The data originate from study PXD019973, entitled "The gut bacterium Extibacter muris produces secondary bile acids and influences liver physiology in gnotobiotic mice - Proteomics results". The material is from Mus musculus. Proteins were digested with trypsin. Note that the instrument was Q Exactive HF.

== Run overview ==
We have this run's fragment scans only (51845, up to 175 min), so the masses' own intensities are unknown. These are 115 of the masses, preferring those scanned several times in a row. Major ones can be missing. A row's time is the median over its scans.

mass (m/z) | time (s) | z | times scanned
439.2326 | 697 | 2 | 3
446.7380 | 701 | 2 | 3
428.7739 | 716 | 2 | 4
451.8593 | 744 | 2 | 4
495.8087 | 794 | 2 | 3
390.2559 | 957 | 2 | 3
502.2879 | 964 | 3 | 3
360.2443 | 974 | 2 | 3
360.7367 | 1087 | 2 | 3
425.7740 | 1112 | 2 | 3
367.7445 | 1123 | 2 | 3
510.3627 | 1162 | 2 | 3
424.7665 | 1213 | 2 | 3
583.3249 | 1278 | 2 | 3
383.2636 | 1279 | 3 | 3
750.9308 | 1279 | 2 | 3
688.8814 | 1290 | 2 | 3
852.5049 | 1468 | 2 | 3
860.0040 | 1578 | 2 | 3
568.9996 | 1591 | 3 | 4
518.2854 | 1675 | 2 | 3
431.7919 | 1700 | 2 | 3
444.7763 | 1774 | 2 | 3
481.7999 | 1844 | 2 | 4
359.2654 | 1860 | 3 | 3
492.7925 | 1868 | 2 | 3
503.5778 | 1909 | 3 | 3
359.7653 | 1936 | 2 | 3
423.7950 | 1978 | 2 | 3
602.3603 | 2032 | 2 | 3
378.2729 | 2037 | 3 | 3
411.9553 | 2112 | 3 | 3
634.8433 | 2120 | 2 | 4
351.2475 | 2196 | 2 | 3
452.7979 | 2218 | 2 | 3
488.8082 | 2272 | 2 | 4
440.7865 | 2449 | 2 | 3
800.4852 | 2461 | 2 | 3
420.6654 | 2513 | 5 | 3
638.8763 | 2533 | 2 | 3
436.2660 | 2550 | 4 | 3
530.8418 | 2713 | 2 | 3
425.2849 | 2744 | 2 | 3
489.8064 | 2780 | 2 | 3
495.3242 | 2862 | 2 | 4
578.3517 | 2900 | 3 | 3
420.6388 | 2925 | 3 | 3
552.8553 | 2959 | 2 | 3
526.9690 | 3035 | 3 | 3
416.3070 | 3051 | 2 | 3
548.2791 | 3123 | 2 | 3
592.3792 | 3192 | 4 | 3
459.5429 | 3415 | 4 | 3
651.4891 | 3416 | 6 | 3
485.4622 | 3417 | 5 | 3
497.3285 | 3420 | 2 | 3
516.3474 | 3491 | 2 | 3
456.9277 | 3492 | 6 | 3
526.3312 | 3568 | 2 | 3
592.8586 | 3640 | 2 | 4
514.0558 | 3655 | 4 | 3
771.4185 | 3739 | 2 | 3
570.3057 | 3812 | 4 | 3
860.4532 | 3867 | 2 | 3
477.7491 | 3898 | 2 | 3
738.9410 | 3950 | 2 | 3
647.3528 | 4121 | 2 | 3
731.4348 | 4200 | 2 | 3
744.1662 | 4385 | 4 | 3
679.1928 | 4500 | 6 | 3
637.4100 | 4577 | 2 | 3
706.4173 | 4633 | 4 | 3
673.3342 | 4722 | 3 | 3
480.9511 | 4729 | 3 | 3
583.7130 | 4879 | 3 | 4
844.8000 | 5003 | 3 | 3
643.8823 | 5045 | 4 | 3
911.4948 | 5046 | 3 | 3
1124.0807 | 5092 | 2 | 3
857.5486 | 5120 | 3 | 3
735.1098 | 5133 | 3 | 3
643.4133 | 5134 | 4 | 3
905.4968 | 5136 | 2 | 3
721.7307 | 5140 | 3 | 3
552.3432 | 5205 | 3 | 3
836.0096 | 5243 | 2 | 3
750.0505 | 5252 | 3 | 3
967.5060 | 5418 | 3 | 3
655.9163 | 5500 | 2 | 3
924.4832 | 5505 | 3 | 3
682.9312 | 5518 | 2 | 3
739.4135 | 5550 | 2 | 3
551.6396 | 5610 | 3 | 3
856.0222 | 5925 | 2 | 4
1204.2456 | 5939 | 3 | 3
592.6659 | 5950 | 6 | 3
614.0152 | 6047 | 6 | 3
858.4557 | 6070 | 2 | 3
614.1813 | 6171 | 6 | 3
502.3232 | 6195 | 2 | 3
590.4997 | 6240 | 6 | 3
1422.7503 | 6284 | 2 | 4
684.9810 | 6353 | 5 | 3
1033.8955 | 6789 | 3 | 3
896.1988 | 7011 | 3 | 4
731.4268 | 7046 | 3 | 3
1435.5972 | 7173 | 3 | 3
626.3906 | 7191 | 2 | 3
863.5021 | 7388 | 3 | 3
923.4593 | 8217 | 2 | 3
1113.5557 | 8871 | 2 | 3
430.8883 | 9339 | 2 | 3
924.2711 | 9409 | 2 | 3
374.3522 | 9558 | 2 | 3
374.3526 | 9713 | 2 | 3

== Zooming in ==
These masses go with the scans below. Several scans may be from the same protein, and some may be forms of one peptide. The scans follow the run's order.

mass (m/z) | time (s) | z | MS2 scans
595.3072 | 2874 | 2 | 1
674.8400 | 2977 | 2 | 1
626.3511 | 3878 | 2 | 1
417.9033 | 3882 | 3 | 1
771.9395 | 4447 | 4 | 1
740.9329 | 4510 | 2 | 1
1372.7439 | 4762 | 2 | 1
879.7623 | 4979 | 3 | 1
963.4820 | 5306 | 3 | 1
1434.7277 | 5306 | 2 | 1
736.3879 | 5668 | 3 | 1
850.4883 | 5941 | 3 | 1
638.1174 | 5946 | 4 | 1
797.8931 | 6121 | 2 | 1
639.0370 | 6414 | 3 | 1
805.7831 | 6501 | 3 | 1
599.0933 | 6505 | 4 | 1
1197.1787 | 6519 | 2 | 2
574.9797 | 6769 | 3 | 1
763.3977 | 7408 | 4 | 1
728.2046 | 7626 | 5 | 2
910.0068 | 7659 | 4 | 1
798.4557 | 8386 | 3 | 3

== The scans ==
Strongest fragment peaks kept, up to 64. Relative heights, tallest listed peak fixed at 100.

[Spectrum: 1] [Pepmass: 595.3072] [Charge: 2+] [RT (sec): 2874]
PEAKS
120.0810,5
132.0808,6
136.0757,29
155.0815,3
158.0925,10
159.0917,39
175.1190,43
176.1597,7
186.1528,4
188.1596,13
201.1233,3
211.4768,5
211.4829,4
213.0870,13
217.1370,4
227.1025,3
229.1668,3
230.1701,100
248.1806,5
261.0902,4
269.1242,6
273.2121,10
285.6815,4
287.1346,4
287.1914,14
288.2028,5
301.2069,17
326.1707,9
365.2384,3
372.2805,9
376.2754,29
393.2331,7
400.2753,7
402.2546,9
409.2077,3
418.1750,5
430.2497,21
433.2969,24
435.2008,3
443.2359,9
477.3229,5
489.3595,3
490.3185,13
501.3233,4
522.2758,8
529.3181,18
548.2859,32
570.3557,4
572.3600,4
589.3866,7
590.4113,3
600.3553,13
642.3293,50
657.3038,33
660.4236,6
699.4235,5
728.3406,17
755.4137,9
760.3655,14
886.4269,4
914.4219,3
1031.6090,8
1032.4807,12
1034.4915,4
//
Hits:
1. (+229.16)-AEPDIMER: 0.99
Source protein: Peroxisomal sarcosine oxidase (Pipox, Q9D826)
Labelled peaks:
175.1190 → y1+
435.2008 → y3+
548.2859 → y4+
760.3655 → y6+
301.2069 → b1+
430.2497 → b2+
642.3293 → b4+
755.4137 → b5+
158.0925 → y1-NH3+
287.1346 → y2-NH3+
418.1750 → y3-NH3+
273.2121 → a1+
402.2546 → a2+
326.1707 → internal-PDI
230.1701 → intact tag

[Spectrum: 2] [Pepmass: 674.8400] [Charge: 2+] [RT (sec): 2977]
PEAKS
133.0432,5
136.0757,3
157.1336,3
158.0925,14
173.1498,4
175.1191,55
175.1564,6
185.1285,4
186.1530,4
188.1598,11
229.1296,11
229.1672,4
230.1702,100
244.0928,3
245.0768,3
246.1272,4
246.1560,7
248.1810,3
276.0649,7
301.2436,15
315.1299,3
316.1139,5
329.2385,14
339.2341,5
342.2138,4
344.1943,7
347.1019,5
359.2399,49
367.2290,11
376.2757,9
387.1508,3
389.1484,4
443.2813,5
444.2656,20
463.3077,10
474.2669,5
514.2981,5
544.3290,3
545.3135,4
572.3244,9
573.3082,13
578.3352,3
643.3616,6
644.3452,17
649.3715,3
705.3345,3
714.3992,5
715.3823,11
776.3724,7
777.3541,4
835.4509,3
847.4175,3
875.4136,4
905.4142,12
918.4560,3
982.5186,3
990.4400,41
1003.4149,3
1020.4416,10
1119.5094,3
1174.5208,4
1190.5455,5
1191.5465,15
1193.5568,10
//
Hits:
1. (+229.16)-VN(+0.98)EAAC(+57.02)DIAR: 0.99
Source protein: Betaine--homocysteine S-methyltransferase 1 (Bhmt, O35490)
Labelled peaks:
175.1191 → y1+
246.1560 → y2+
359.2399 → y3+
474.2669 → y4+
705.3345 → y6+
776.3724 → y7+
905.4142 → y8+
1020.4416 → y9+
329.2385 → b1+
444.2656 → b2+
573.3082 → b3+
644.3452 → b4+
715.3823 → b5+
875.4136 → b6+
990.4400 → b7+
158.0925 → y1-NH3+
229.1296 → y2-NH3+
342.2138 → y3-NH3+
1003.4149 → y9-NH3+
301.2436 → a1+
545.3135 → a3+
847.4175 → a6+
157.1336 → internal-IA-CO
185.1285 → internal-IA
245.0768 → internal-N(+0.98)E
276.0649 → internal-C(+57.02)D
316.1139 → internal-N(+0.98)EA
347.1019 → internal-AC(+57.02)D
387.1508 → internal-N(+0.98)EAA
389.1484 → internal-C(+57.02)DI
133.0432 → imm C(cam)
230.1702 → intact tag

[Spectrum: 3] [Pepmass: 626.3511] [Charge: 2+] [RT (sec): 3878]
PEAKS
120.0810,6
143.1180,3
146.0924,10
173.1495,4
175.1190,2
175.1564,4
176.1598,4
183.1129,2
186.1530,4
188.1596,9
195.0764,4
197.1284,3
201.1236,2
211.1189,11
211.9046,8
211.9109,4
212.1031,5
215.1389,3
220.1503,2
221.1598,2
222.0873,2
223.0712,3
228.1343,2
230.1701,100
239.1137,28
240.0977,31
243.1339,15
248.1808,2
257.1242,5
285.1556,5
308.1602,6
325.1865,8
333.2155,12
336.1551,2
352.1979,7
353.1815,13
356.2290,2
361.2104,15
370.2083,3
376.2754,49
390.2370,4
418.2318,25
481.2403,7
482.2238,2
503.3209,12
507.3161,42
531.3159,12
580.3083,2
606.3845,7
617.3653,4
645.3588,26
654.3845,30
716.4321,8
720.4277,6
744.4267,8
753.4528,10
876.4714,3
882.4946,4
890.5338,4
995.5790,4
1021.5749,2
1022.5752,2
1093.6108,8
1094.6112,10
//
Hits:
1. QQLEVFMK(+229.16): 0.99
Source protein: Betaine--homocysteine S-methyltransferase 1 (Bhmt, O35490)
Labelled peaks:
376.2754 → y1+
507.3161 → y2+
654.3845 → y3+
753.4528 → y4+
882.4946 → y5+
995.5790 → y6+
257.1242 → b2+
370.2083 → b3+
239.1137 → b2-H2O+
240.0977 → b2-NH3+
352.1979 → b3-H2O+
353.1815 → b3-NH3+
481.2403 → b4-H2O+
482.2238 → b4-NH3+
580.3083 → b5-H2O+
120.0810 → imm F
230.1701 → intact tag

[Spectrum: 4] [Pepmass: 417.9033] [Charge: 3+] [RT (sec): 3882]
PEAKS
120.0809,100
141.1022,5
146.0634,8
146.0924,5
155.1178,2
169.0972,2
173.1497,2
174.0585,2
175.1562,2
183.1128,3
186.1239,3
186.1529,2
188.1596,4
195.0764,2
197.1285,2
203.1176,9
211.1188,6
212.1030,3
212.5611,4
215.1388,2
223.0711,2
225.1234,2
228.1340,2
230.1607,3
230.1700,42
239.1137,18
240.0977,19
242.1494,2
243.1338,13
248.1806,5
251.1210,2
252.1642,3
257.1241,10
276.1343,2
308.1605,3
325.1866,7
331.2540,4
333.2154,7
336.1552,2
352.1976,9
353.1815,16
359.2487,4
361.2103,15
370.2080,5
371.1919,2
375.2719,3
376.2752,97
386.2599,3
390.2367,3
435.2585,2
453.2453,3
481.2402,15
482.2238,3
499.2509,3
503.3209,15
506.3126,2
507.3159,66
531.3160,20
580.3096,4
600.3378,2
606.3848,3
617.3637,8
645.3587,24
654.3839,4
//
Same neutral mass as scan 3, at another charge and at about the same time. The peaks in common include scan 3's b2+, b3+, y1+, y2+ and y3+.
Hits:
1. QQLEVFMK(+229.16): 0.99
Source protein: Betaine--homocysteine S-methyltransferase 1 (Bhmt, O35490)
Labelled peaks:
376.2752 → y1+
507.3159 → y2+
654.3839 → y3+
257.1241 → b2+
370.2080 → b3+
499.2509 → b4+
359.2487 → y1-NH3+
239.1137 → b2-H2O+
240.0977 → b2-NH3+
352.1976 → b3-H2O+
353.1815 → b3-NH3+
481.2402 → b4-H2O+
482.2238 → b4-NH3+
580.3096 → b5-H2O+
215.1388 → internal-LE-CO
225.1234 → internal-LE-H2O
242.1494 → internal-QL
243.1338 → internal-LE
371.1919 → internal-QLE
120.0809 → imm F
230.1700 → intact tag

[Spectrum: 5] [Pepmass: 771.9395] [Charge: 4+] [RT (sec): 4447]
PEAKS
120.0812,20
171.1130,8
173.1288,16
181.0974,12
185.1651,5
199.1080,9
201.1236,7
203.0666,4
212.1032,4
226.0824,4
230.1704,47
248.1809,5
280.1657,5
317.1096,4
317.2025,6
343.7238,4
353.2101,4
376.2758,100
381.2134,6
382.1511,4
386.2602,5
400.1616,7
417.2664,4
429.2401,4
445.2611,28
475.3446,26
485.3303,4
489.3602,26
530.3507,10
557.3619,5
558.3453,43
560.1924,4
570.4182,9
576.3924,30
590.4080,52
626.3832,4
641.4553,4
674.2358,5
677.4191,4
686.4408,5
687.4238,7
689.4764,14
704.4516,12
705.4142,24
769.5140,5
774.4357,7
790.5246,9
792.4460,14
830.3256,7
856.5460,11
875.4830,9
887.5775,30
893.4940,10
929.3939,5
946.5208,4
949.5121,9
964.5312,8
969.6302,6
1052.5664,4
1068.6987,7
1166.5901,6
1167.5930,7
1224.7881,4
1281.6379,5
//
Hits:
1. LVK(+229.16)AGASIVGVNC(+57.02)HFDPSVSLQTVK(+229.16): 0.99
Source protein: Betaine--homocysteine S-methyltransferase 1 (Bhmt, O35490)
Labelled peaks:
376.2758 → y1+
475.3446 → y2+
576.3924 → y3+
704.4516 → y4+
570.4182 → b3+
641.4553 → b4+
769.5140 → b6+
856.5460 → b7+
969.6302 → b8+
1068.6987 → b9+
1224.7881 → b11+
949.5121 → b16++
686.4408 → y4-H2O+
687.4238 → y4-NH3+
343.7238 → y4-H2O++
185.1651 → a2+
400.1616 → internal-HFD
557.3619 → internal-K(+229.16)AGA
560.1924 → internal-C(+57.02)HFD
120.0812 → imm F
230.1704 → intact tag

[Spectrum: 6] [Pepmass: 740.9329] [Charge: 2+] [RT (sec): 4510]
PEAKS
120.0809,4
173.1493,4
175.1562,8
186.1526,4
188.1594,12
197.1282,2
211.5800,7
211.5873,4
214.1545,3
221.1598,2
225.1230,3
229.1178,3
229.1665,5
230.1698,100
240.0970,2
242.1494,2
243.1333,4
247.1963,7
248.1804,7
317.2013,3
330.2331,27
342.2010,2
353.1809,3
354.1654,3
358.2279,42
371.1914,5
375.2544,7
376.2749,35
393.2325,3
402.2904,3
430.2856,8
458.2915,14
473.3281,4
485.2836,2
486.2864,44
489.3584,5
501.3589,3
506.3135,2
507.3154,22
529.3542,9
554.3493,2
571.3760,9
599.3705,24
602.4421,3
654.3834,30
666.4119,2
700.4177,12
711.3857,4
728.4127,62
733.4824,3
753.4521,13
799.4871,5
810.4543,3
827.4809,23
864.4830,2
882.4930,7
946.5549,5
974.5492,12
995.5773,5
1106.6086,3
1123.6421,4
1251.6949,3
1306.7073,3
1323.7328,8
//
Against scan 4, this peptide measures about 229.16 Da heavier. Recurring here: that scan's y1+, y2+ and y3+. Shifted by that mass: that scan's b2+ to 486.2864, b3+ to 599.3705, b4+ to 728.4127.
Hits:
1. (+229.16)-QQLEVFMK(+229.16): 0.99
Source protein: Betaine--homocysteine S-methyltransferase 1 (Bhmt, O35490)
Labelled peaks:
376.2749 → y1+
507.3154 → y2+
654.3834 → y3+
753.4521 → y4+
882.4930 → y5+
995.5773 → y6+
1123.6421 → y7+
358.2279 → b1+
486.2864 → b2+
599.3705 → b3+
728.4127 → b4+
827.4809 → b5+
974.5492 → b6+
864.4830 → y5-H2O+
1106.6086 → y7-NH3+
711.3857 → b4-NH3+
810.4543 → b5-NH3+
330.2331 → a1+
458.2915 → a2+
571.3760 → a3+
700.4177 → a4+
799.4871 → a5+
946.5549 → a6+
214.1545 → internal-QL-CO
225.1230 → internal-LE-H2O
229.1178 → internal-EV
242.1494 → internal-QL
243.1333 → internal-LE
342.2010 → internal-LEV
353.1809 → internal-QLE-H2O
371.1914 → internal-QLE
120.0809 → imm F
230.1698 → intact tag

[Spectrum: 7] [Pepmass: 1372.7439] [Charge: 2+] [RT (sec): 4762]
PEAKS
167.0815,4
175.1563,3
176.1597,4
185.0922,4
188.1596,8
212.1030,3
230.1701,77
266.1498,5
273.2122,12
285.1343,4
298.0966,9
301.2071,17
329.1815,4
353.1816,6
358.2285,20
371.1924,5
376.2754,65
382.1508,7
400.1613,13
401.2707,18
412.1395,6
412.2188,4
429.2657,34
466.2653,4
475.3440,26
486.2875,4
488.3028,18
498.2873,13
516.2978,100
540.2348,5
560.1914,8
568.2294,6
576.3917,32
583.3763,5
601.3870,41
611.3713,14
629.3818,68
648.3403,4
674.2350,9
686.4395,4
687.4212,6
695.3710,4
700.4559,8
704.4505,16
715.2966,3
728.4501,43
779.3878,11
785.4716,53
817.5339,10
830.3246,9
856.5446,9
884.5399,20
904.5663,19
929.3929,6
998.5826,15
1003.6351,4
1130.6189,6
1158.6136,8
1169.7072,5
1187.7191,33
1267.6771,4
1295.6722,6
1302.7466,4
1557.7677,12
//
Relative to scan 5, this peptide measures about 340.26 Da lighter. The peaks in common include scan 5's y1+, y2+, y3+ and y4+. Shifted by that mass: scan 5's b4+ to 301.2071 (b1+ here), b6+ to 429.2657 (b3+ here), b7+ to 516.2978 (b4+ here), b8+ to 629.3818 (b5+ here), b9+ to 728.4501 (b6+ here).
Hits:
1. (+229.16)-AGASIVGVNC(+57.02)HFDPSVSLQTVK(+229.16): 0.99
Source protein: Betaine--homocysteine S-methyltransferase 1 (Bhmt, O35490)
Labelled peaks:
376.2754 → y1+
475.3440 → y2+
576.3917 → y3+
704.4505 → y4+
817.5339 → y5+
904.5663 → y6+
1003.6351 → y7+
1187.7191 → y9+
1302.7466 → y10+
301.2071 → b1+
358.2285 → b2+
429.2657 → b3+
516.2978 → b4+
629.3818 → b5+
728.4501 → b6+
785.4716 → b7+
884.5399 → b8+
998.5826 → b9+
1158.6136 → b10+
1295.6722 → b11+
648.3403 → b11++
1557.7677 → b13+
779.3878 → b13++
686.4395 → y4-H2O+
687.4212 → y4-NH3+
1169.7072 → y9-H2O+
498.2873 → b4-H2O+
611.3713 → b5-H2O+
273.2122 → a1+
401.2707 → a3+
488.3028 → a4+
601.3870 → a5+
700.4559 → a6+
856.5446 → a8+
1130.6189 → a10+
1267.6771 → a11+
167.0815 → internal-PS-H2O
185.0922 → internal-PS
285.1343 → internal-HF
298.0966 → internal-C(+57.02)H
329.1815 → internal-SLQ
371.1924 → internal-PSVS
400.1613 → internal-HFD
412.1395 → internal-NC(+57.02)H
560.1914 → internal-C(+57.02)HFD
230.1701 → intact tag

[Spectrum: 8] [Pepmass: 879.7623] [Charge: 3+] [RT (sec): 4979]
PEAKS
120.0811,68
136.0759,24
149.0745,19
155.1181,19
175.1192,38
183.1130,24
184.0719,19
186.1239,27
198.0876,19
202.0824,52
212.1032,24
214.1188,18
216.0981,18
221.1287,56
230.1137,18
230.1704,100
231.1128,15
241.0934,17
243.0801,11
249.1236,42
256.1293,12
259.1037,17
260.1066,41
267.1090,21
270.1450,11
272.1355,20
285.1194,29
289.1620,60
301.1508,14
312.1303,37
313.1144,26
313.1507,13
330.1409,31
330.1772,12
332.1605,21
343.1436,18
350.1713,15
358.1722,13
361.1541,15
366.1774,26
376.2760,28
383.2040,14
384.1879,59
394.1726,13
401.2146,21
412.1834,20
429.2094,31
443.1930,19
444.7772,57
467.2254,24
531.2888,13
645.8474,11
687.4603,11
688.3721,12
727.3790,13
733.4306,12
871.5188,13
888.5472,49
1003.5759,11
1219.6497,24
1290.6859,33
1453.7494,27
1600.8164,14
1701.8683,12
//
Hits:
1. AGSNVMQTFTFYASEDK(+229.16)LENR: 0.99
Source protein: Betaine--homocysteine S-methyltransferase 1 (Bhmt, O35490)
Labelled peaks:
175.1192 → y1+
289.1620 → y2+
531.2888 → y4+
888.5472 → y5+
444.7772 → y5++
1003.5759 → y6+
1219.6497 → y8+
1290.6859 → y9+
645.8474 → y9++
1453.7494 → y10+
727.3790 → y10++
1600.8164 → y11+
1701.8683 → y12+
216.0981 → b3+
330.1409 → b4+
429.2094 → b5+
272.1355 → y2-NH3+
871.5188 → y5-NH3+
198.0876 → b3-H2O+
312.1303 → b4-H2O+
313.1144 → b4-NH3+
412.1834 → b5-NH3+
401.2146 → a5+
184.0719 → internal-SN-H2O
186.1239 → internal-NV-CO
202.0824 → internal-SN
212.1032 → internal-QT-H2O
214.1188 → internal-NV
221.1287 → internal-TF-CO
230.1137 → internal-QT
231.1128 → internal-TF-H2O
241.0934 → internal-GSN-H2O
249.1236 → internal-TF
259.1037 → internal-GSN
260.1066 → internal-MQ
301.1508 → internal-SNV
332.1605 → internal-TFT-H2O
343.1436 → internal-MQT-H2O
350.1713 → internal-TFT
358.1722 → internal-GSNV
361.1541 → internal-MQT
120.0811 → imm F
136.0759 → imm Y
230.1704 → intact tag

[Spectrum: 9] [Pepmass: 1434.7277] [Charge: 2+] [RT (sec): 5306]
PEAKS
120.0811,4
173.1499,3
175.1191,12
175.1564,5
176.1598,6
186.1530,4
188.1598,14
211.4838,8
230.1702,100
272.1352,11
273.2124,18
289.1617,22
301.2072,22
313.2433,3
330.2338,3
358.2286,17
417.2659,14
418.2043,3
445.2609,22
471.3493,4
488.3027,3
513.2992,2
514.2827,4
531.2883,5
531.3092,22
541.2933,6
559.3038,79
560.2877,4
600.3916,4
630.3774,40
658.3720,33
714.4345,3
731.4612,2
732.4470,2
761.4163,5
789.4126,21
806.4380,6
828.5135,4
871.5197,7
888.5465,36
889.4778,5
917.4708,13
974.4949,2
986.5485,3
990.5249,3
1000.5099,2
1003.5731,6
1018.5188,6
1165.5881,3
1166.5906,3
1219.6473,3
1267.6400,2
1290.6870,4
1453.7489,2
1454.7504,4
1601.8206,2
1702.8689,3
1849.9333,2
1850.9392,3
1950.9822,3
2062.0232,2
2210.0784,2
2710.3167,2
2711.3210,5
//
Hits:
1. (+229.16)-AGSNVMQTFTFYASEDK(+229.16)LENR at M+2: 0.99
Source protein: Betaine--homocysteine S-methyltransferase 1 (Bhmt, O35490)
Labelled peaks:
175.1191 → y1+
289.1617 → y2+
418.2043 → y3+
531.2883 → y4+
888.5465 → y5+
1003.5731 → y6+
1219.6473 → y8+
1290.6870 → y9+
1453.7489 → y10+
301.2072 → b1+
358.2286 → b2+
445.2609 → b3+
559.3038 → b4+
658.3720 → b5+
789.4126 → b6+
917.4708 → b7+
1018.5188 → b8+
1165.5881 → b9+
272.1352 → y2-NH3+
871.5197 → y5-NH3+
986.5485 → y6-NH3+
541.2933 → b4-H2O+
1000.5099 → b8-H2O+
273.2124 → a1+
330.2338 → a2+
417.2659 → a3+
531.3092 → a4+
630.3774 → a5+
761.4163 → a6+
889.4778 → a7+
990.5249 → a8+
471.3493 → internal-K(+229.16)L
600.3916 → internal-K(+229.16)LE
714.4345 → internal-K(+229.16)LEN
120.0811 → imm F
230.1702 → intact tag
1166.5906 → b9+ isotope
1454.7504 → y10+ isotope

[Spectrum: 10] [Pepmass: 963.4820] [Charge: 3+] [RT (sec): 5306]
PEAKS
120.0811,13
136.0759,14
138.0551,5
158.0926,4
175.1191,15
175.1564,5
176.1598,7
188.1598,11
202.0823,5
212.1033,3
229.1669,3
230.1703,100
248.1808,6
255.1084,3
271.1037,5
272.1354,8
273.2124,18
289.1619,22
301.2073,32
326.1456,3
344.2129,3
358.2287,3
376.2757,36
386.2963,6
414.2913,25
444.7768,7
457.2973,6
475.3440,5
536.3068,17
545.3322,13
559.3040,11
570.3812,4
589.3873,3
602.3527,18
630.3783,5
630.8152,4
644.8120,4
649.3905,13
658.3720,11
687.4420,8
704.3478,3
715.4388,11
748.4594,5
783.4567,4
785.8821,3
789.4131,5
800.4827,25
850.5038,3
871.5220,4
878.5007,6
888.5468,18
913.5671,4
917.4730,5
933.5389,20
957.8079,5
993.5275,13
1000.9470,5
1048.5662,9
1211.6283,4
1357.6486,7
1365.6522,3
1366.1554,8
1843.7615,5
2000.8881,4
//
Hits:
1. (+229.16)-AGSNVMQTFTFYASEDK(+229.16)LENR with a sodium ion in place of a proton (+21.982 Da) (unlocalised): 0.40
Source protein: Betaine--homocysteine S-methyltransferase 1 (Bhmt, O35490), if the peptide is right
Labelled peaks:
175.1191 → y1+
289.1619 → y2+
888.5468 → y5+
444.7768 → y5++
301.2073 → b1+
358.2287 → b2+
559.3040 → b4+
658.3720 → b5+
789.4131 → b6+
917.4730 → b7+
2000.8881 → b16+
158.0926 → y1-NH3+
272.1354 → y2-NH3+
871.5220 → y5-NH3+
273.2124 → a1+
630.3783 → a5+
957.8079 → precursor-NH3+++
120.0811 → imm F
136.0759 → imm Y
230.1703 → intact tag

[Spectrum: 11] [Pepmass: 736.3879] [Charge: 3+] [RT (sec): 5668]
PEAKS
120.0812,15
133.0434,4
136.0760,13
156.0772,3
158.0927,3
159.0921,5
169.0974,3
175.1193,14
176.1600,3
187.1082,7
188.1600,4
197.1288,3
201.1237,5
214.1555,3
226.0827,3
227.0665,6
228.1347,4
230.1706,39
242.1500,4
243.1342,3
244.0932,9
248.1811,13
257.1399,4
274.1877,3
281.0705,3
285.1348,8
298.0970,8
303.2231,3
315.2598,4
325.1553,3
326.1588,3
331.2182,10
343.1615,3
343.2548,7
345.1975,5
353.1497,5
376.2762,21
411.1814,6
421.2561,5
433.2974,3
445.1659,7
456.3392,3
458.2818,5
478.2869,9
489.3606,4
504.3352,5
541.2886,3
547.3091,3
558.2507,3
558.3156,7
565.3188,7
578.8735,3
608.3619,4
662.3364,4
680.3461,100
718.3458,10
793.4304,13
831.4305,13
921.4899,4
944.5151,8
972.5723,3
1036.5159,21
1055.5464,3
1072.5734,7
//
Hits:
1. (+229.16)-TFSDIQDVQILC(+57.02)HFVR: 0.99
Source protein: Peroxisomal sarcosine oxidase (Pipox, Q9D826)
Labelled peaks:
175.1193 → y1+
274.1877 → y2+
421.2561 → y3+
558.3156 → y4+
718.3458 → y5+
831.4305 → y6+
944.5151 → y7+
1072.5734 → y8+
331.2182 → b1+
478.2869 → b2+
565.3188 → b3+
680.3461 → b4+
793.4304 → b5+
921.4899 → b6+
1036.5159 → b7+
158.0927 → y1-NH3+
541.2886 → y4-NH3+
1055.5464 → y8-NH3+
547.3091 → b3-H2O+
662.3364 → b4-H2O+
303.2231 → a1+
214.1555 → internal-IQ-CO
228.1347 → internal-VQ
242.1500 → internal-IQ
244.0932 → internal-QD
257.1399 → internal-HF-CO
285.1348 → internal-HF
298.0970 → internal-C(+57.02)H
343.1615 → internal-QDV
411.1814 → internal-LC(+57.02)H
445.1659 → internal-C(+57.02)HF
558.2507 → internal-LC(+57.02)HF
120.0812 → imm F
133.0434 → imm C(cam)
230.1706 → intact tag

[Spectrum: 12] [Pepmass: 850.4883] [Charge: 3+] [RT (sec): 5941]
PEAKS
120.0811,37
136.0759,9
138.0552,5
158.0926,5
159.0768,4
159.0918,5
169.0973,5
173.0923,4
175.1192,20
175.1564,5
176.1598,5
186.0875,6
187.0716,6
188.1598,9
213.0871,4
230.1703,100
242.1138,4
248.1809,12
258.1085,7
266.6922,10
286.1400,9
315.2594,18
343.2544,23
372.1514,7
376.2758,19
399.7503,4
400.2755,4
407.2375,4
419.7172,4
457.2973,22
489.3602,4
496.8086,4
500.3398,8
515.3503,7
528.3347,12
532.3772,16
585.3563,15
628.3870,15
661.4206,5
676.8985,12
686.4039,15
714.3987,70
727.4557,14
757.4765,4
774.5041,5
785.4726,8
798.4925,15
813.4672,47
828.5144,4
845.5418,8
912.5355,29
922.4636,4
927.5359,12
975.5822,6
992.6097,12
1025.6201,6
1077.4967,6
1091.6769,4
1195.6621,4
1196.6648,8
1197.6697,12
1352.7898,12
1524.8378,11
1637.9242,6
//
Hits:
1. (+229.16)-LNAGEVVIGDGGFVFALEK(+229.16)R: 0.99
Source protein: Betaine--homocysteine S-methyltransferase 1 (Bhmt, O35490)
Labelled peaks:
175.1192 → y1+
532.3772 → y2+
266.6922 → y2++
661.4206 → y3+
774.5041 → y4+
845.5418 → y5+
992.6097 → y6+
496.8086 → y6++
1091.6769 → y7+
1352.7898 → y10+
676.8985 → y10++
1524.8378 → y12+
1637.9242 → y13+
343.2544 → b1+
457.2973 → b2+
528.3347 → b3+
585.3563 → b4+
714.3987 → b5+
813.4672 → b6+
912.5355 → b7+
1025.6201 → b8+
1197.6697 → b10+
158.0926 → y1-NH3+
515.3503 → y2-NH3+
757.4765 → y4-NH3+
828.5144 → y5-NH3+
975.5822 → y6-NH3+
315.2594 → a1+
500.3398 → a3+
686.4039 → a5+
785.4726 → a6+
159.0768 → internal-GE-CO
186.0875 → internal-NA
187.0716 → internal-GE
258.1085 → internal-AGE
286.1400 → internal-GEV
372.1514 → internal-NAGE
120.0811 → imm F
230.1703 → intact tag

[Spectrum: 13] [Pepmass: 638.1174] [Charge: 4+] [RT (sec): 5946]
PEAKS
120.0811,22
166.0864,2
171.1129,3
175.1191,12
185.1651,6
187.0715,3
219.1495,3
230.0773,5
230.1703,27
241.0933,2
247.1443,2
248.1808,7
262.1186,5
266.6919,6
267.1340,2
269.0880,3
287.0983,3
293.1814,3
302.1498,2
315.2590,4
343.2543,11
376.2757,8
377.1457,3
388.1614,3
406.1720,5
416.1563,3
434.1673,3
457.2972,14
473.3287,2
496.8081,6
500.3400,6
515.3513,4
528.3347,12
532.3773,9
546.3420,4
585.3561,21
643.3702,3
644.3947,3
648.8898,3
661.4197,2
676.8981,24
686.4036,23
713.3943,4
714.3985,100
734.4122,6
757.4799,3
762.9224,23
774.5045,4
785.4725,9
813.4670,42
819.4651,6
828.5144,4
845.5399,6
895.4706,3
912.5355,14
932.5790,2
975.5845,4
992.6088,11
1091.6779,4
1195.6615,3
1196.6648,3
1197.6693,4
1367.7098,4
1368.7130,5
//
The same neutral mass as scan 12, in a different charge state and at about the same time. The peaks in common include that scan's y2++, y3+, y4+, y5+, y6+, y6++, y7+ and y10++.
Hits:
1. (+229.16)-LNAGEVVIGDGGFVFALEK(+229.16)R: 0.99
Source protein: Betaine--homocysteine S-methyltransferase 1 (Bhmt, O35490)
Labelled peaks:
175.1191 → y1+
532.3773 → y2+
266.6919 → y2++
661.4197 → y3+
774.5045 → y4+
845.5399 → y5+
992.6088 → y6+
496.8081 → y6++
1091.6779 → y7+
546.3420 → y7++
676.8981 → y10++
734.4122 → y11++
762.9224 → y12++
819.4651 → y13++
343.2543 → b1+
457.2972 → b2+
528.3347 → b3+
585.3561 → b4+
714.3985 → b5+
813.4670 → b6+
912.5355 → b7+
1197.6693 → b10+
515.3513 → y2-NH3+
644.3947 → y3-NH3+
757.4799 → y4-NH3+
828.5144 → y5-NH3+
975.5845 → y6-NH3+
315.2590 → a1+
500.3400 → a3+
686.4036 → a5+
785.4725 → a6+
171.1129 → internal-IG
187.0715 → internal-GE
219.1495 → internal-FV-CO
230.0773 → internal-GDG
247.1443 → internal-FV
262.1186 → internal-GGF
287.0983 → internal-GDGG
377.1457 → internal-DGGF
120.0811 → imm F
230.1703 → intact tag

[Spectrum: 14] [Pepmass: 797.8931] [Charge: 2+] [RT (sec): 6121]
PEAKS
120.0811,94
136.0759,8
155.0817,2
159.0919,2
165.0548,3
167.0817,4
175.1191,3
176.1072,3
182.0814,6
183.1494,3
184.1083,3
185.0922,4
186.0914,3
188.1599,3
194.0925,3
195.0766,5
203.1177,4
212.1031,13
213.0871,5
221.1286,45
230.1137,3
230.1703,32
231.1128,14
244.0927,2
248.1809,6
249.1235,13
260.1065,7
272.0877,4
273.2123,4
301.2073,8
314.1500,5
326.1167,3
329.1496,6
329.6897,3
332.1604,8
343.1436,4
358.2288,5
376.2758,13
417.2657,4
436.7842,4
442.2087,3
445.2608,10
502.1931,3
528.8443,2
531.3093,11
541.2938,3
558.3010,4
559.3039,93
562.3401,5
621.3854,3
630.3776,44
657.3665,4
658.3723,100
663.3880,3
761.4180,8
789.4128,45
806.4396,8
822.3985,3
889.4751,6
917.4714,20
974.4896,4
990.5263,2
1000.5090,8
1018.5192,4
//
Hits:
1. (+229.16)-AGSNVMQTFTFY: 0.99
Source protein: Betaine--homocysteine S-methyltransferase 1 (Bhmt, O35490)
Labelled peaks:
182.0814 → y1+
329.1496 → y2+
301.2073 → b1+
358.2288 → b2+
445.2608 → b3+
559.3039 → b4+
658.3723 → b5+
789.4128 → b6+
917.4714 → b7+
1018.5192 → b8+
541.2938 → b4-H2O+
1000.5090 → b8-H2O+
273.2123 → a1+
417.2657 → a3+
531.3093 → a4+
630.3776 → a5+
761.4180 → a6+
889.4751 → a7+
990.5263 → a8+
212.1031 → internal-QT-H2O
221.1286 → internal-TF-CO
230.1137 → internal-QT
231.1128 → internal-TF-H2O
249.1235 → internal-TF
260.1065 → internal-MQ
120.0811 → imm F
136.0759 → imm Y
230.1703 → intact tag

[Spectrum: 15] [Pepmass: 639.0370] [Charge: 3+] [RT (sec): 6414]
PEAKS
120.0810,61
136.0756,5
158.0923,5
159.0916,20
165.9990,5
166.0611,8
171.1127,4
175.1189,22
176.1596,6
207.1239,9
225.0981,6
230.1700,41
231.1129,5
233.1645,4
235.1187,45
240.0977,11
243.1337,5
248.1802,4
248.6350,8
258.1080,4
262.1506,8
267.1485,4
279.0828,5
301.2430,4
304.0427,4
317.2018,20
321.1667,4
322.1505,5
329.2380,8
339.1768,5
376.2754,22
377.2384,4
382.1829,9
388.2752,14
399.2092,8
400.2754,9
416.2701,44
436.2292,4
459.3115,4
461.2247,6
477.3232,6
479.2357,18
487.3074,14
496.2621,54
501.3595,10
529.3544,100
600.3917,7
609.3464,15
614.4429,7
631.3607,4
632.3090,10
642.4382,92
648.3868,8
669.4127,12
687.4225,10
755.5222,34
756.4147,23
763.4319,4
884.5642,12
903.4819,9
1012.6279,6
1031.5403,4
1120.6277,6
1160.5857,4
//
Hits:
1. (+229.16)-SVLLLEQFFLPHSR: 0.99
Source protein: Peroxisomal sarcosine oxidase (Pipox, Q9D826)
Labelled peaks:
175.1189 → y1+
262.1506 → y2+
399.2092 → y3+
496.2621 → y4+
248.6350 → y4++
609.3464 → y5+
756.4147 → y6+
903.4819 → y7+
1031.5403 → y8+
1160.5857 → y9+
317.2018 → b1+
416.2701 → b2+
529.3544 → b3+
642.4382 → b4+
755.5222 → b5+
884.5642 → b6+
1012.6279 → b7+
158.0923 → y1-NH3+
382.1829 → y3-NH3+
479.2357 → y4-NH3+
388.2752 → a2+
501.3595 → a3+
614.4429 → a4+
207.1239 → internal-PH-CO
225.0981 → internal-HS
235.1187 → internal-PH
240.0977 → internal-EQ-H2O
243.1337 → internal-LE
258.1080 → internal-EQ
322.1505 → internal-PHS
120.0810 → imm F
230.1700 → intact tag

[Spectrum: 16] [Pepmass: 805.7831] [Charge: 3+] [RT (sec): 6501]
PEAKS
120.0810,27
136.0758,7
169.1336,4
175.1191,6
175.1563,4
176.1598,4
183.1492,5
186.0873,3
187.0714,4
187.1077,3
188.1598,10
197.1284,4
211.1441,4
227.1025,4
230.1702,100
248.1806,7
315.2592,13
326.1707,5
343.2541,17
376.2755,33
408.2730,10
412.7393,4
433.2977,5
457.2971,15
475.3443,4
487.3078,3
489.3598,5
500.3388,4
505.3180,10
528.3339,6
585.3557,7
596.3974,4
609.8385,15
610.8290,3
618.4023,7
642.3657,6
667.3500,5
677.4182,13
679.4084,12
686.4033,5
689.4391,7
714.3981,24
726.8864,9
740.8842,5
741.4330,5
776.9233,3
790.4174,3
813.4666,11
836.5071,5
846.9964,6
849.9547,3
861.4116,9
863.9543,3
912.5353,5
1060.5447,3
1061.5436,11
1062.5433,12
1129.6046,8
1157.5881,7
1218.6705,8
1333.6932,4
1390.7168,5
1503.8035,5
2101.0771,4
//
Hits: unidentified

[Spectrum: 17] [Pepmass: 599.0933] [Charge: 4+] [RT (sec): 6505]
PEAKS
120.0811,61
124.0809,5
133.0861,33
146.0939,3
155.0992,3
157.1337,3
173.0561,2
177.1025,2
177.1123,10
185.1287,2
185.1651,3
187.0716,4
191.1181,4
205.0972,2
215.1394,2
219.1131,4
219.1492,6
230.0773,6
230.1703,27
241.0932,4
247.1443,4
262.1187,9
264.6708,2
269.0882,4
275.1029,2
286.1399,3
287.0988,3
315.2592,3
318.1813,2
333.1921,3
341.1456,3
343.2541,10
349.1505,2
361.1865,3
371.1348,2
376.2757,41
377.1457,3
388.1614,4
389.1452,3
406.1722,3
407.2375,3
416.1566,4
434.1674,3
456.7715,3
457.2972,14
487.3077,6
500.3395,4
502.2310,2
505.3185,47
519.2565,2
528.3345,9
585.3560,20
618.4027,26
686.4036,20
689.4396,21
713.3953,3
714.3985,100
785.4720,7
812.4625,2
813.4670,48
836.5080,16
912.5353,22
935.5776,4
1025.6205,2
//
Relative to scan 13, this peptide measures about 156.10 Da lighter. The peaks in common include that scan's b1+, b2+, b3+, b4+, b5+, b6+ and b7+. Moved by the same mass: scan 13's y2+ to 376.2757 (y1+ here), y3+ to 505.3185 (y2+ here), y4+ to 618.4027 (y3+ here), y5+ to 689.4396 (y4+ here), y6+ to 836.5080 (y5+ here).
Hits:
1. (+229.16)-LNAGEVVIGDGGFVFALEK(+229.16): 0.99
Source protein: Betaine--homocysteine S-methyltransferase 1 (Bhmt, O35490)
Labelled peaks:
376.2757 → y1+
505.3185 → y2+
618.4027 → y3+
689.4396 → y4+
836.5080 → y5+
935.5776 → y6+
343.2541 → b1+
457.2972 → b2+
528.3345 → b3+
585.3560 → b4+
714.3985 → b5+
813.4670 → b6+
912.5353 → b7+
1025.6205 → b8+
487.3077 → y2-H2O+
315.2592 → a1+
500.3395 → a3+
686.4036 → a5+
785.4720 → a6+
157.1337 → internal-AL-CO
173.0561 → internal-GD
177.1025 → internal-GF-CO
185.1287 → internal-AL
187.0716 → internal-GE
191.1181 → internal-FA-CO
205.0972 → internal-GF
219.1131 → internal-FA
219.1492 → internal-FV-CO
230.0773 → internal-GDG
247.1443 → internal-FV
262.1187 → internal-GGF
286.1399 → internal-GEV
287.0988 → internal-GDGG
318.1813 → internal-VFA
361.1865 → internal-GGFV
377.1457 → internal-DGGF
120.0811 → imm F
230.1703 → intact tag

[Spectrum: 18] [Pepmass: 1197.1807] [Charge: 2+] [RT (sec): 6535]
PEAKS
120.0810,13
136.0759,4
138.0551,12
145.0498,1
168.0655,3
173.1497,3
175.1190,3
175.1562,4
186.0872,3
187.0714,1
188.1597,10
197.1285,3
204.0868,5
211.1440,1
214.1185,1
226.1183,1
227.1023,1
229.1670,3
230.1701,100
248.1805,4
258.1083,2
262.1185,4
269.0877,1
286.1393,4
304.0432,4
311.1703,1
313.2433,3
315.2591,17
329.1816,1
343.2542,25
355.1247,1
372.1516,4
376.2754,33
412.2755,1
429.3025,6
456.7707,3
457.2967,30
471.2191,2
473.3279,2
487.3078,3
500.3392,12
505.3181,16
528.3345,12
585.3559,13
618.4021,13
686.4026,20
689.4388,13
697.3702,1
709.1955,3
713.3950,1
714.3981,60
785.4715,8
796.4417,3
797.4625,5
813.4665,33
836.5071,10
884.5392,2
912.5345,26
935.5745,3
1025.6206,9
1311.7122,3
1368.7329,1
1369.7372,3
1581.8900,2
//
Same neutral mass as scan 17, at another charge. Recurring here: that scan's b7+, b8+, y1+, y2+, y3+, y4+, y5+ and y6+.
Hits:
1. (+229.16)-LNAGEVVIGDGGFVFALEK(+229.16): 0.99
Source protein: Betaine--homocysteine S-methyltransferase 1 (Bhmt, O35490)
Labelled peaks:
376.2754 → y1+
505.3181 → y2+
618.4021 → y3+
689.4388 → y4+
836.5071 → y5+
935.5745 → y6+
1368.7329 → y11+
343.2542 → b1+
457.2967 → b2+
528.3345 → b3+
585.3559 → b4+
714.3981 → b5+
813.4665 → b6+
912.5345 → b7+
1025.6206 → b8+
1311.7122 → b12+
487.3078 → y2-H2O+
697.3702 → b5-NH3+
796.4417 → b6-NH3+
315.2591 → a1+
429.3025 → a2+
500.3392 → a3+
686.4026 → a5+
785.4715 → a6+
884.5392 → a7+
186.0872 → internal-NA
187.0714 → internal-GE
258.1083 → internal-AGE
262.1185 → internal-GGF
286.1393 → internal-GEV
372.1516 → internal-NAGE
120.0810 → imm F
230.1701 → intact tag

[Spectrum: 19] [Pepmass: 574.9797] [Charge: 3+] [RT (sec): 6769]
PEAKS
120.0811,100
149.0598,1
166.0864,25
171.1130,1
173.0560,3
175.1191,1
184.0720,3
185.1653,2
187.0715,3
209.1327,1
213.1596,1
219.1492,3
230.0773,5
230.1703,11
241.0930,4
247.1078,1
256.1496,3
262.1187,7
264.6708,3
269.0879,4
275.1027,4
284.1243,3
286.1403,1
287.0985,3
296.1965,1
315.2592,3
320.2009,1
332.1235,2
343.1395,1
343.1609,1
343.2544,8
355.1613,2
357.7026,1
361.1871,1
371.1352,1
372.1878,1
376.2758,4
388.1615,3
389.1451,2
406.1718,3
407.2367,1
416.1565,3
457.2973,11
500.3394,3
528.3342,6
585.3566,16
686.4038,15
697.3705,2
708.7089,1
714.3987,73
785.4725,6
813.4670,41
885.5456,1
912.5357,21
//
Compared with scan 17, the neutral mass is about 670.43 Da lighter. Recurring here: scan 17's b1+, b2+, b3+, b4+, b5+, b6+ and b7+. Shifted by that mass: that scan's y5+ to 166.0864 (y1+ here).
Hits:
1. (+229.16)-LNAGEVVIGDGGFVF: 0.99
Source protein: Betaine--homocysteine S-methyltransferase 1 (Bhmt, O35490)
Labelled peaks:
166.0864 → y1+
343.2544 → b1+
457.2973 → b2+
528.3342 → b3+
585.3566 → b4+
714.3987 → b5+
813.4670 → b6+
912.5357 → b7+
697.3705 → b5-NH3+
315.2592 → a1+
500.3394 → a3+
686.4038 → a5+
785.4725 → a6+
171.1130 → internal-IG
173.0560 → internal-GD
185.1653 → internal-VI-CO
187.0715 → internal-GE
213.1596 → internal-VI
230.0773 → internal-GDG
262.1187 → internal-GGF
286.1403 → internal-GEV
287.0985 → internal-GDGG
343.1609 → internal-IGDG
361.1871 → internal-GGFV
120.0811 → imm F
230.1703 → intact tag

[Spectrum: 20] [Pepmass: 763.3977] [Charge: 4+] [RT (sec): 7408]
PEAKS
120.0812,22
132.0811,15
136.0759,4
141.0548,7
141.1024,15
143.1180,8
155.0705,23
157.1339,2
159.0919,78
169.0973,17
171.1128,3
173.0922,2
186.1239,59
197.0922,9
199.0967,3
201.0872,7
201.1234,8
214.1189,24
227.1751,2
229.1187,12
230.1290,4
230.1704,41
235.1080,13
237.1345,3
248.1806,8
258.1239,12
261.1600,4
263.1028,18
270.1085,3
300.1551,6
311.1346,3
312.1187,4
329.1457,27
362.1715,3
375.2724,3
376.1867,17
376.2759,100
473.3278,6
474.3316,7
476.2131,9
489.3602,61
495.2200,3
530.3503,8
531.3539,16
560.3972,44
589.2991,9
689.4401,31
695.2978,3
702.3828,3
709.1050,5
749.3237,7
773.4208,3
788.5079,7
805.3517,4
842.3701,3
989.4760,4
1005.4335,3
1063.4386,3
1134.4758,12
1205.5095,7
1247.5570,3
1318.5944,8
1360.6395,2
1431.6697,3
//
Hits:
1. NVDFLIAEYFEHVEEAVWAVEALK(+229.16): 0.90
Source protein: Betaine--homocysteine S-methyltransferase 1 (Bhmt, O35490)
Labelled peaks:
376.2759 → y1+
489.3602 → y2+
560.3972 → y3+
689.4401 → y4+
788.5079 → y5+
214.1189 → b2+
329.1457 → b3+
476.2131 → b4+
589.2991 → b5+
702.3828 → b6+
773.4208 → b7+
197.0922 → b2-NH3+
311.1346 → b3-H2O+
312.1187 → b3-NH3+
186.1239 → a2+
143.1180 → internal-AV-CO
171.1128 → internal-AV
173.0922 → internal-AE-CO
201.0872 → internal-AE
201.1234 → internal-VE-CO
227.1751 → internal-LI
229.1187 → internal-VE
230.1290 → internal-WA-CO
235.1080 → internal-DF-CO
237.1345 → internal-HV
258.1239 → internal-WA
261.1600 → internal-FL
263.1028 → internal-DF
300.1551 → internal-EAV
362.1715 → internal-VDF
376.1867 → internal-DFL
495.2200 → internal-EHVE
120.0812 → imm F
136.0759 → imm Y
159.0919 → imm W
230.1704 → intact tag

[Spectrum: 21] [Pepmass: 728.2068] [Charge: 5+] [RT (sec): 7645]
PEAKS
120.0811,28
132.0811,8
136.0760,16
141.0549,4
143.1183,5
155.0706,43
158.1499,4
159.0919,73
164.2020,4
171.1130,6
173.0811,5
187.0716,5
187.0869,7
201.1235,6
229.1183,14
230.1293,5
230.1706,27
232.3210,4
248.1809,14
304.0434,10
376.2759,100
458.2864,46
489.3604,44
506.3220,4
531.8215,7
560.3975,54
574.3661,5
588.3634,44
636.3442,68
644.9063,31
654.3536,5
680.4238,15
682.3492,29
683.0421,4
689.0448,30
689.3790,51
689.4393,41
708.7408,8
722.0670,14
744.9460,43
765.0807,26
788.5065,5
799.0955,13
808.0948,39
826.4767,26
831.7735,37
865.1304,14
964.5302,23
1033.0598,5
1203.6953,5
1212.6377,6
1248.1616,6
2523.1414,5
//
Compared with scan 20, this peptide measures about 586.44 Da heavier. Shared peaks include scan 20's y1+, y2+, y3+, y4+ and y5+.
Hits:
1. (+229.16)-K(+229.16)NVDFLIAEYFEHVEEAVWAVEALK(+229.16): 0.99
Source protein: Betaine--homocysteine S-methyltransferase 1 (Bhmt, O35490)
Labelled peaks:
376.2759 → y1+
489.3604 → y2+
560.3975 → y3+
689.4393 → y4+
788.5065 → y5+
458.2864 → b4++
531.8215 → b5++
588.3634 → b6++
644.9063 → b7++
680.4238 → b8++
744.9460 → b9++
826.4767 → b10++
964.5302 → b12++
1033.0598 → b13++
689.0448 → b13+++
722.0670 → b14+++
765.0807 → b15+++
808.0948 → b16+++
831.7735 → b17+++
143.1183 → internal-AV-CO
171.1130 → internal-AV
201.1235 → internal-VE-CO
229.1183 → internal-VE
120.0811 → imm F
136.0760 → imm Y
159.0919 → imm W
230.1706 → intact tag
689.3790 → b13+++ isotope

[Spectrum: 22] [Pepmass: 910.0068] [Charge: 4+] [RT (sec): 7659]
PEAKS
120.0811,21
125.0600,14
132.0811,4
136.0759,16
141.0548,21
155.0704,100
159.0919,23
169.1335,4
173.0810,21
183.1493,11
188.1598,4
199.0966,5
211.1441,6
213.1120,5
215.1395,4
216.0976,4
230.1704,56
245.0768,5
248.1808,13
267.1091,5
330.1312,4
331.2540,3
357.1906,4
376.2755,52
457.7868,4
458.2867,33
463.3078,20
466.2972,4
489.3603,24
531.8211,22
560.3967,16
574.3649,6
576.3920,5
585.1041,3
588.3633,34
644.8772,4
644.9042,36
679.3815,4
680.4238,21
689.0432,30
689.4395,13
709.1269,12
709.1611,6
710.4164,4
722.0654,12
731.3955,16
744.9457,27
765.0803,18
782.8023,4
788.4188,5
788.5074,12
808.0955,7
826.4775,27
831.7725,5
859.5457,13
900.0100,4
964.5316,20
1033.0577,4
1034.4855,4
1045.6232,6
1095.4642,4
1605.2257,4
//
The same neutral mass as scan 21, at another charge and at about the same time. Shared peaks include scan 21's b15+++, b16+++, b17+++, y1+, y2+, y3+, y4+ and y5+.
Hits:
1. (+229.16)-K(+229.16)NVDFLIAEYFEHVEEAVWAVEALK(+229.16): 0.99
Source protein: Betaine--homocysteine S-methyltransferase 1 (Bhmt, O35490)
Labelled peaks:
376.2755 → y1+
489.3603 → y2+
560.3967 → y3+
689.4395 → y4+
788.5074 → y5+
859.5457 → y6+
1045.6232 → y7+
458.2867 → b4++
531.8211 → b5++
588.3633 → b6++
644.9042 → b7++
680.4238 → b8++
744.9457 → b9++
826.4775 → b10++
900.0100 → b11++
964.5316 → b12++
1033.0577 → b13++
689.0432 → b13+++
722.0654 → b14+++
765.0803 → b15+++
808.0955 → b16+++
831.7725 → b17+++
267.1091 → internal-EH
330.1312 → internal-EEA
357.1906 → internal-AVW
120.0811 → imm F
136.0759 → imm Y
159.0919 → imm W
230.1704 → intact tag

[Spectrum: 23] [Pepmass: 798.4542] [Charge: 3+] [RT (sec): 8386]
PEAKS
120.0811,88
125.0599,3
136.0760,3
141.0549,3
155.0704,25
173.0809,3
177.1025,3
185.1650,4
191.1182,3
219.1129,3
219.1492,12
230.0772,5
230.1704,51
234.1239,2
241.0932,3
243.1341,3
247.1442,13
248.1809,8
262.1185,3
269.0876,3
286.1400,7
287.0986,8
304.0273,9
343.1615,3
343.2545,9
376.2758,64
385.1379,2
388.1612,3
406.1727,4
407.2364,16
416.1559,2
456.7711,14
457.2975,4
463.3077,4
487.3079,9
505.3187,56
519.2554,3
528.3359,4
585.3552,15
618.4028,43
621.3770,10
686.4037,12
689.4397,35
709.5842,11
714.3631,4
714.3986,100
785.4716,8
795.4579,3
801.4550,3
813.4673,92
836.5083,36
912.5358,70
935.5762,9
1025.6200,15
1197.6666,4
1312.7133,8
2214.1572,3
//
The same neutral mass as scan 17, in a different charge state, but 31 min later. Shared peaks include that scan's b7+, b8+, y1+, y2+, y3+, y4+, y5+ and y6+.
Hits:
1. (+229.16)-LNAGEVVIGDGGFVFALEK(+229.16): 0.99
Source protein: Betaine--homocysteine S-methyltransferase 1 (Bhmt, O35490)
Labelled peaks:
376.2758 → y1+
505.3187 → y2+
618.4028 → y3+
689.4397 → y4+
836.5083 → y5+
935.5762 → y6+
343.2545 → b1+
457.2975 → b2+
528.3359 → b3+
585.3552 → b4+
714.3986 → b5+
813.4673 → b6+
912.5358 → b7+
1025.6200 → b8+
1197.6666 → b10+
487.3079 → y2-H2O+
795.4579 → b6-H2O+
686.4037 → a5+
785.4716 → a6+
191.1182 → internal-FA-CO
219.1129 → internal-FA
219.1492 → internal-FV-CO
230.0772 → internal-GDG
243.1341 → internal-LE
247.1442 → internal-FV
262.1185 → internal-GGF
286.1400 → internal-GEV
287.0986 → internal-GDGG
343.1615 → internal-IGDG
120.0811 → imm F
230.1704 → intact tag

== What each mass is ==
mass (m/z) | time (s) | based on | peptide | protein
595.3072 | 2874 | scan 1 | (+229.16)-AEPDIMER | Pipox
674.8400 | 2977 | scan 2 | (+229.16)-VN(+0.98)EAAC(+57.02)DIAR | Bhmt
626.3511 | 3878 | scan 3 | QQLEVFMK(+229.16) | Bhmt
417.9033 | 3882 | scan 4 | QQLEVFMK(+229.16) | Bhmt
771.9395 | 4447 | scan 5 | LVK(+229.16)AGASIVGVNC(+57.02)HFDPSVSLQTVK(+229.16) | Bhmt
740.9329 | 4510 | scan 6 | (+229.16)-QQLEVFMK(+229.16) | Bhmt
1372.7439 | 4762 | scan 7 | (+229.16)-AGASIVGVNC(+57.02)HFDPSVSLQTVK(+229.16) | Bhmt
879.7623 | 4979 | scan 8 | AGSNVMQTFTFYASEDK(+229.16)LENR | Bhmt
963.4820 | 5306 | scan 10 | (+229.16)-AGSNVMQTFTFYASEDK(+229.16)LENR, carrying a sodium ion in place of a proton (+21.982 Da) at an undetermined site (only a guess) | Bhmt, if the peptide is right
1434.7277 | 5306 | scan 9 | (+229.16)-AGSNVMQTFTFYASEDK(+229.16)LENR at M+2 | Bhmt
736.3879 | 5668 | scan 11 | (+229.16)-TFSDIQDVQILC(+57.02)HFVR | Pipox
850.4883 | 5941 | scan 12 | (+229.16)-LNAGEVVIGDGGFVFALEK(+229.16)R | Bhmt
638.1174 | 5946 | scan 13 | (+229.16)-LNAGEVVIGDGGFVFALEK(+229.16)R | Bhmt
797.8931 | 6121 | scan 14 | (+229.16)-AGSNVMQTFTFY | Bhmt
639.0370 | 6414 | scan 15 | (+229.16)-SVLLLEQFFLPHSR | Pipox
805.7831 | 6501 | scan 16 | no label | -
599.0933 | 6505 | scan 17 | (+229.16)-LNAGEVVIGDGGFVFALEK(+229.16) | Bhmt
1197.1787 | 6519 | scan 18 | (+229.16)-LNAGEVVIGDGGFVFALEK(+229.16) | Bhmt
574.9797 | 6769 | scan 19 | (+229.16)-LNAGEVVIGDGGFVF | Bhmt
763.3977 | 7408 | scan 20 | NVDFLIAEYFEHVEEAVWAVEALK(+229.16) | Bhmt
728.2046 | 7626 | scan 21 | (+229.16)-K(+229.16)NVDFLIAEYFEHVEEAVWAVEALK(+229.16) | Bhmt
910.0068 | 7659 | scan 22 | (+229.16)-K(+229.16)NVDFLIAEYFEHVEEAVWAVEALK(+229.16) | Bhmt
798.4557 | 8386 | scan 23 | (+229.16)-LNAGEVVIGDGGFVFALEK(+229.16) | Bhmt

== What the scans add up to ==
- Scans 1, 11 and 15: 3 peptides of Peroxisomal sarcosine oxidase (Pipox, Q9D826). These scans cover residues 32-45, 288-303 and 311-318 of its 390 residues.
- Scans 2, 3, 4, 5, 6, 7, 8, 9, 12, 13, 14, 17, 18, 19, 20, 21, 22 and 23: 11 peptides of Betaine--homocysteine S-methyltransferase 1 (Bhmt, O35490). These scans cover residues 17-36, 66-86, 99-108, 143-175 and 205-229 of its 407 residues. Scan 10 may belong here too.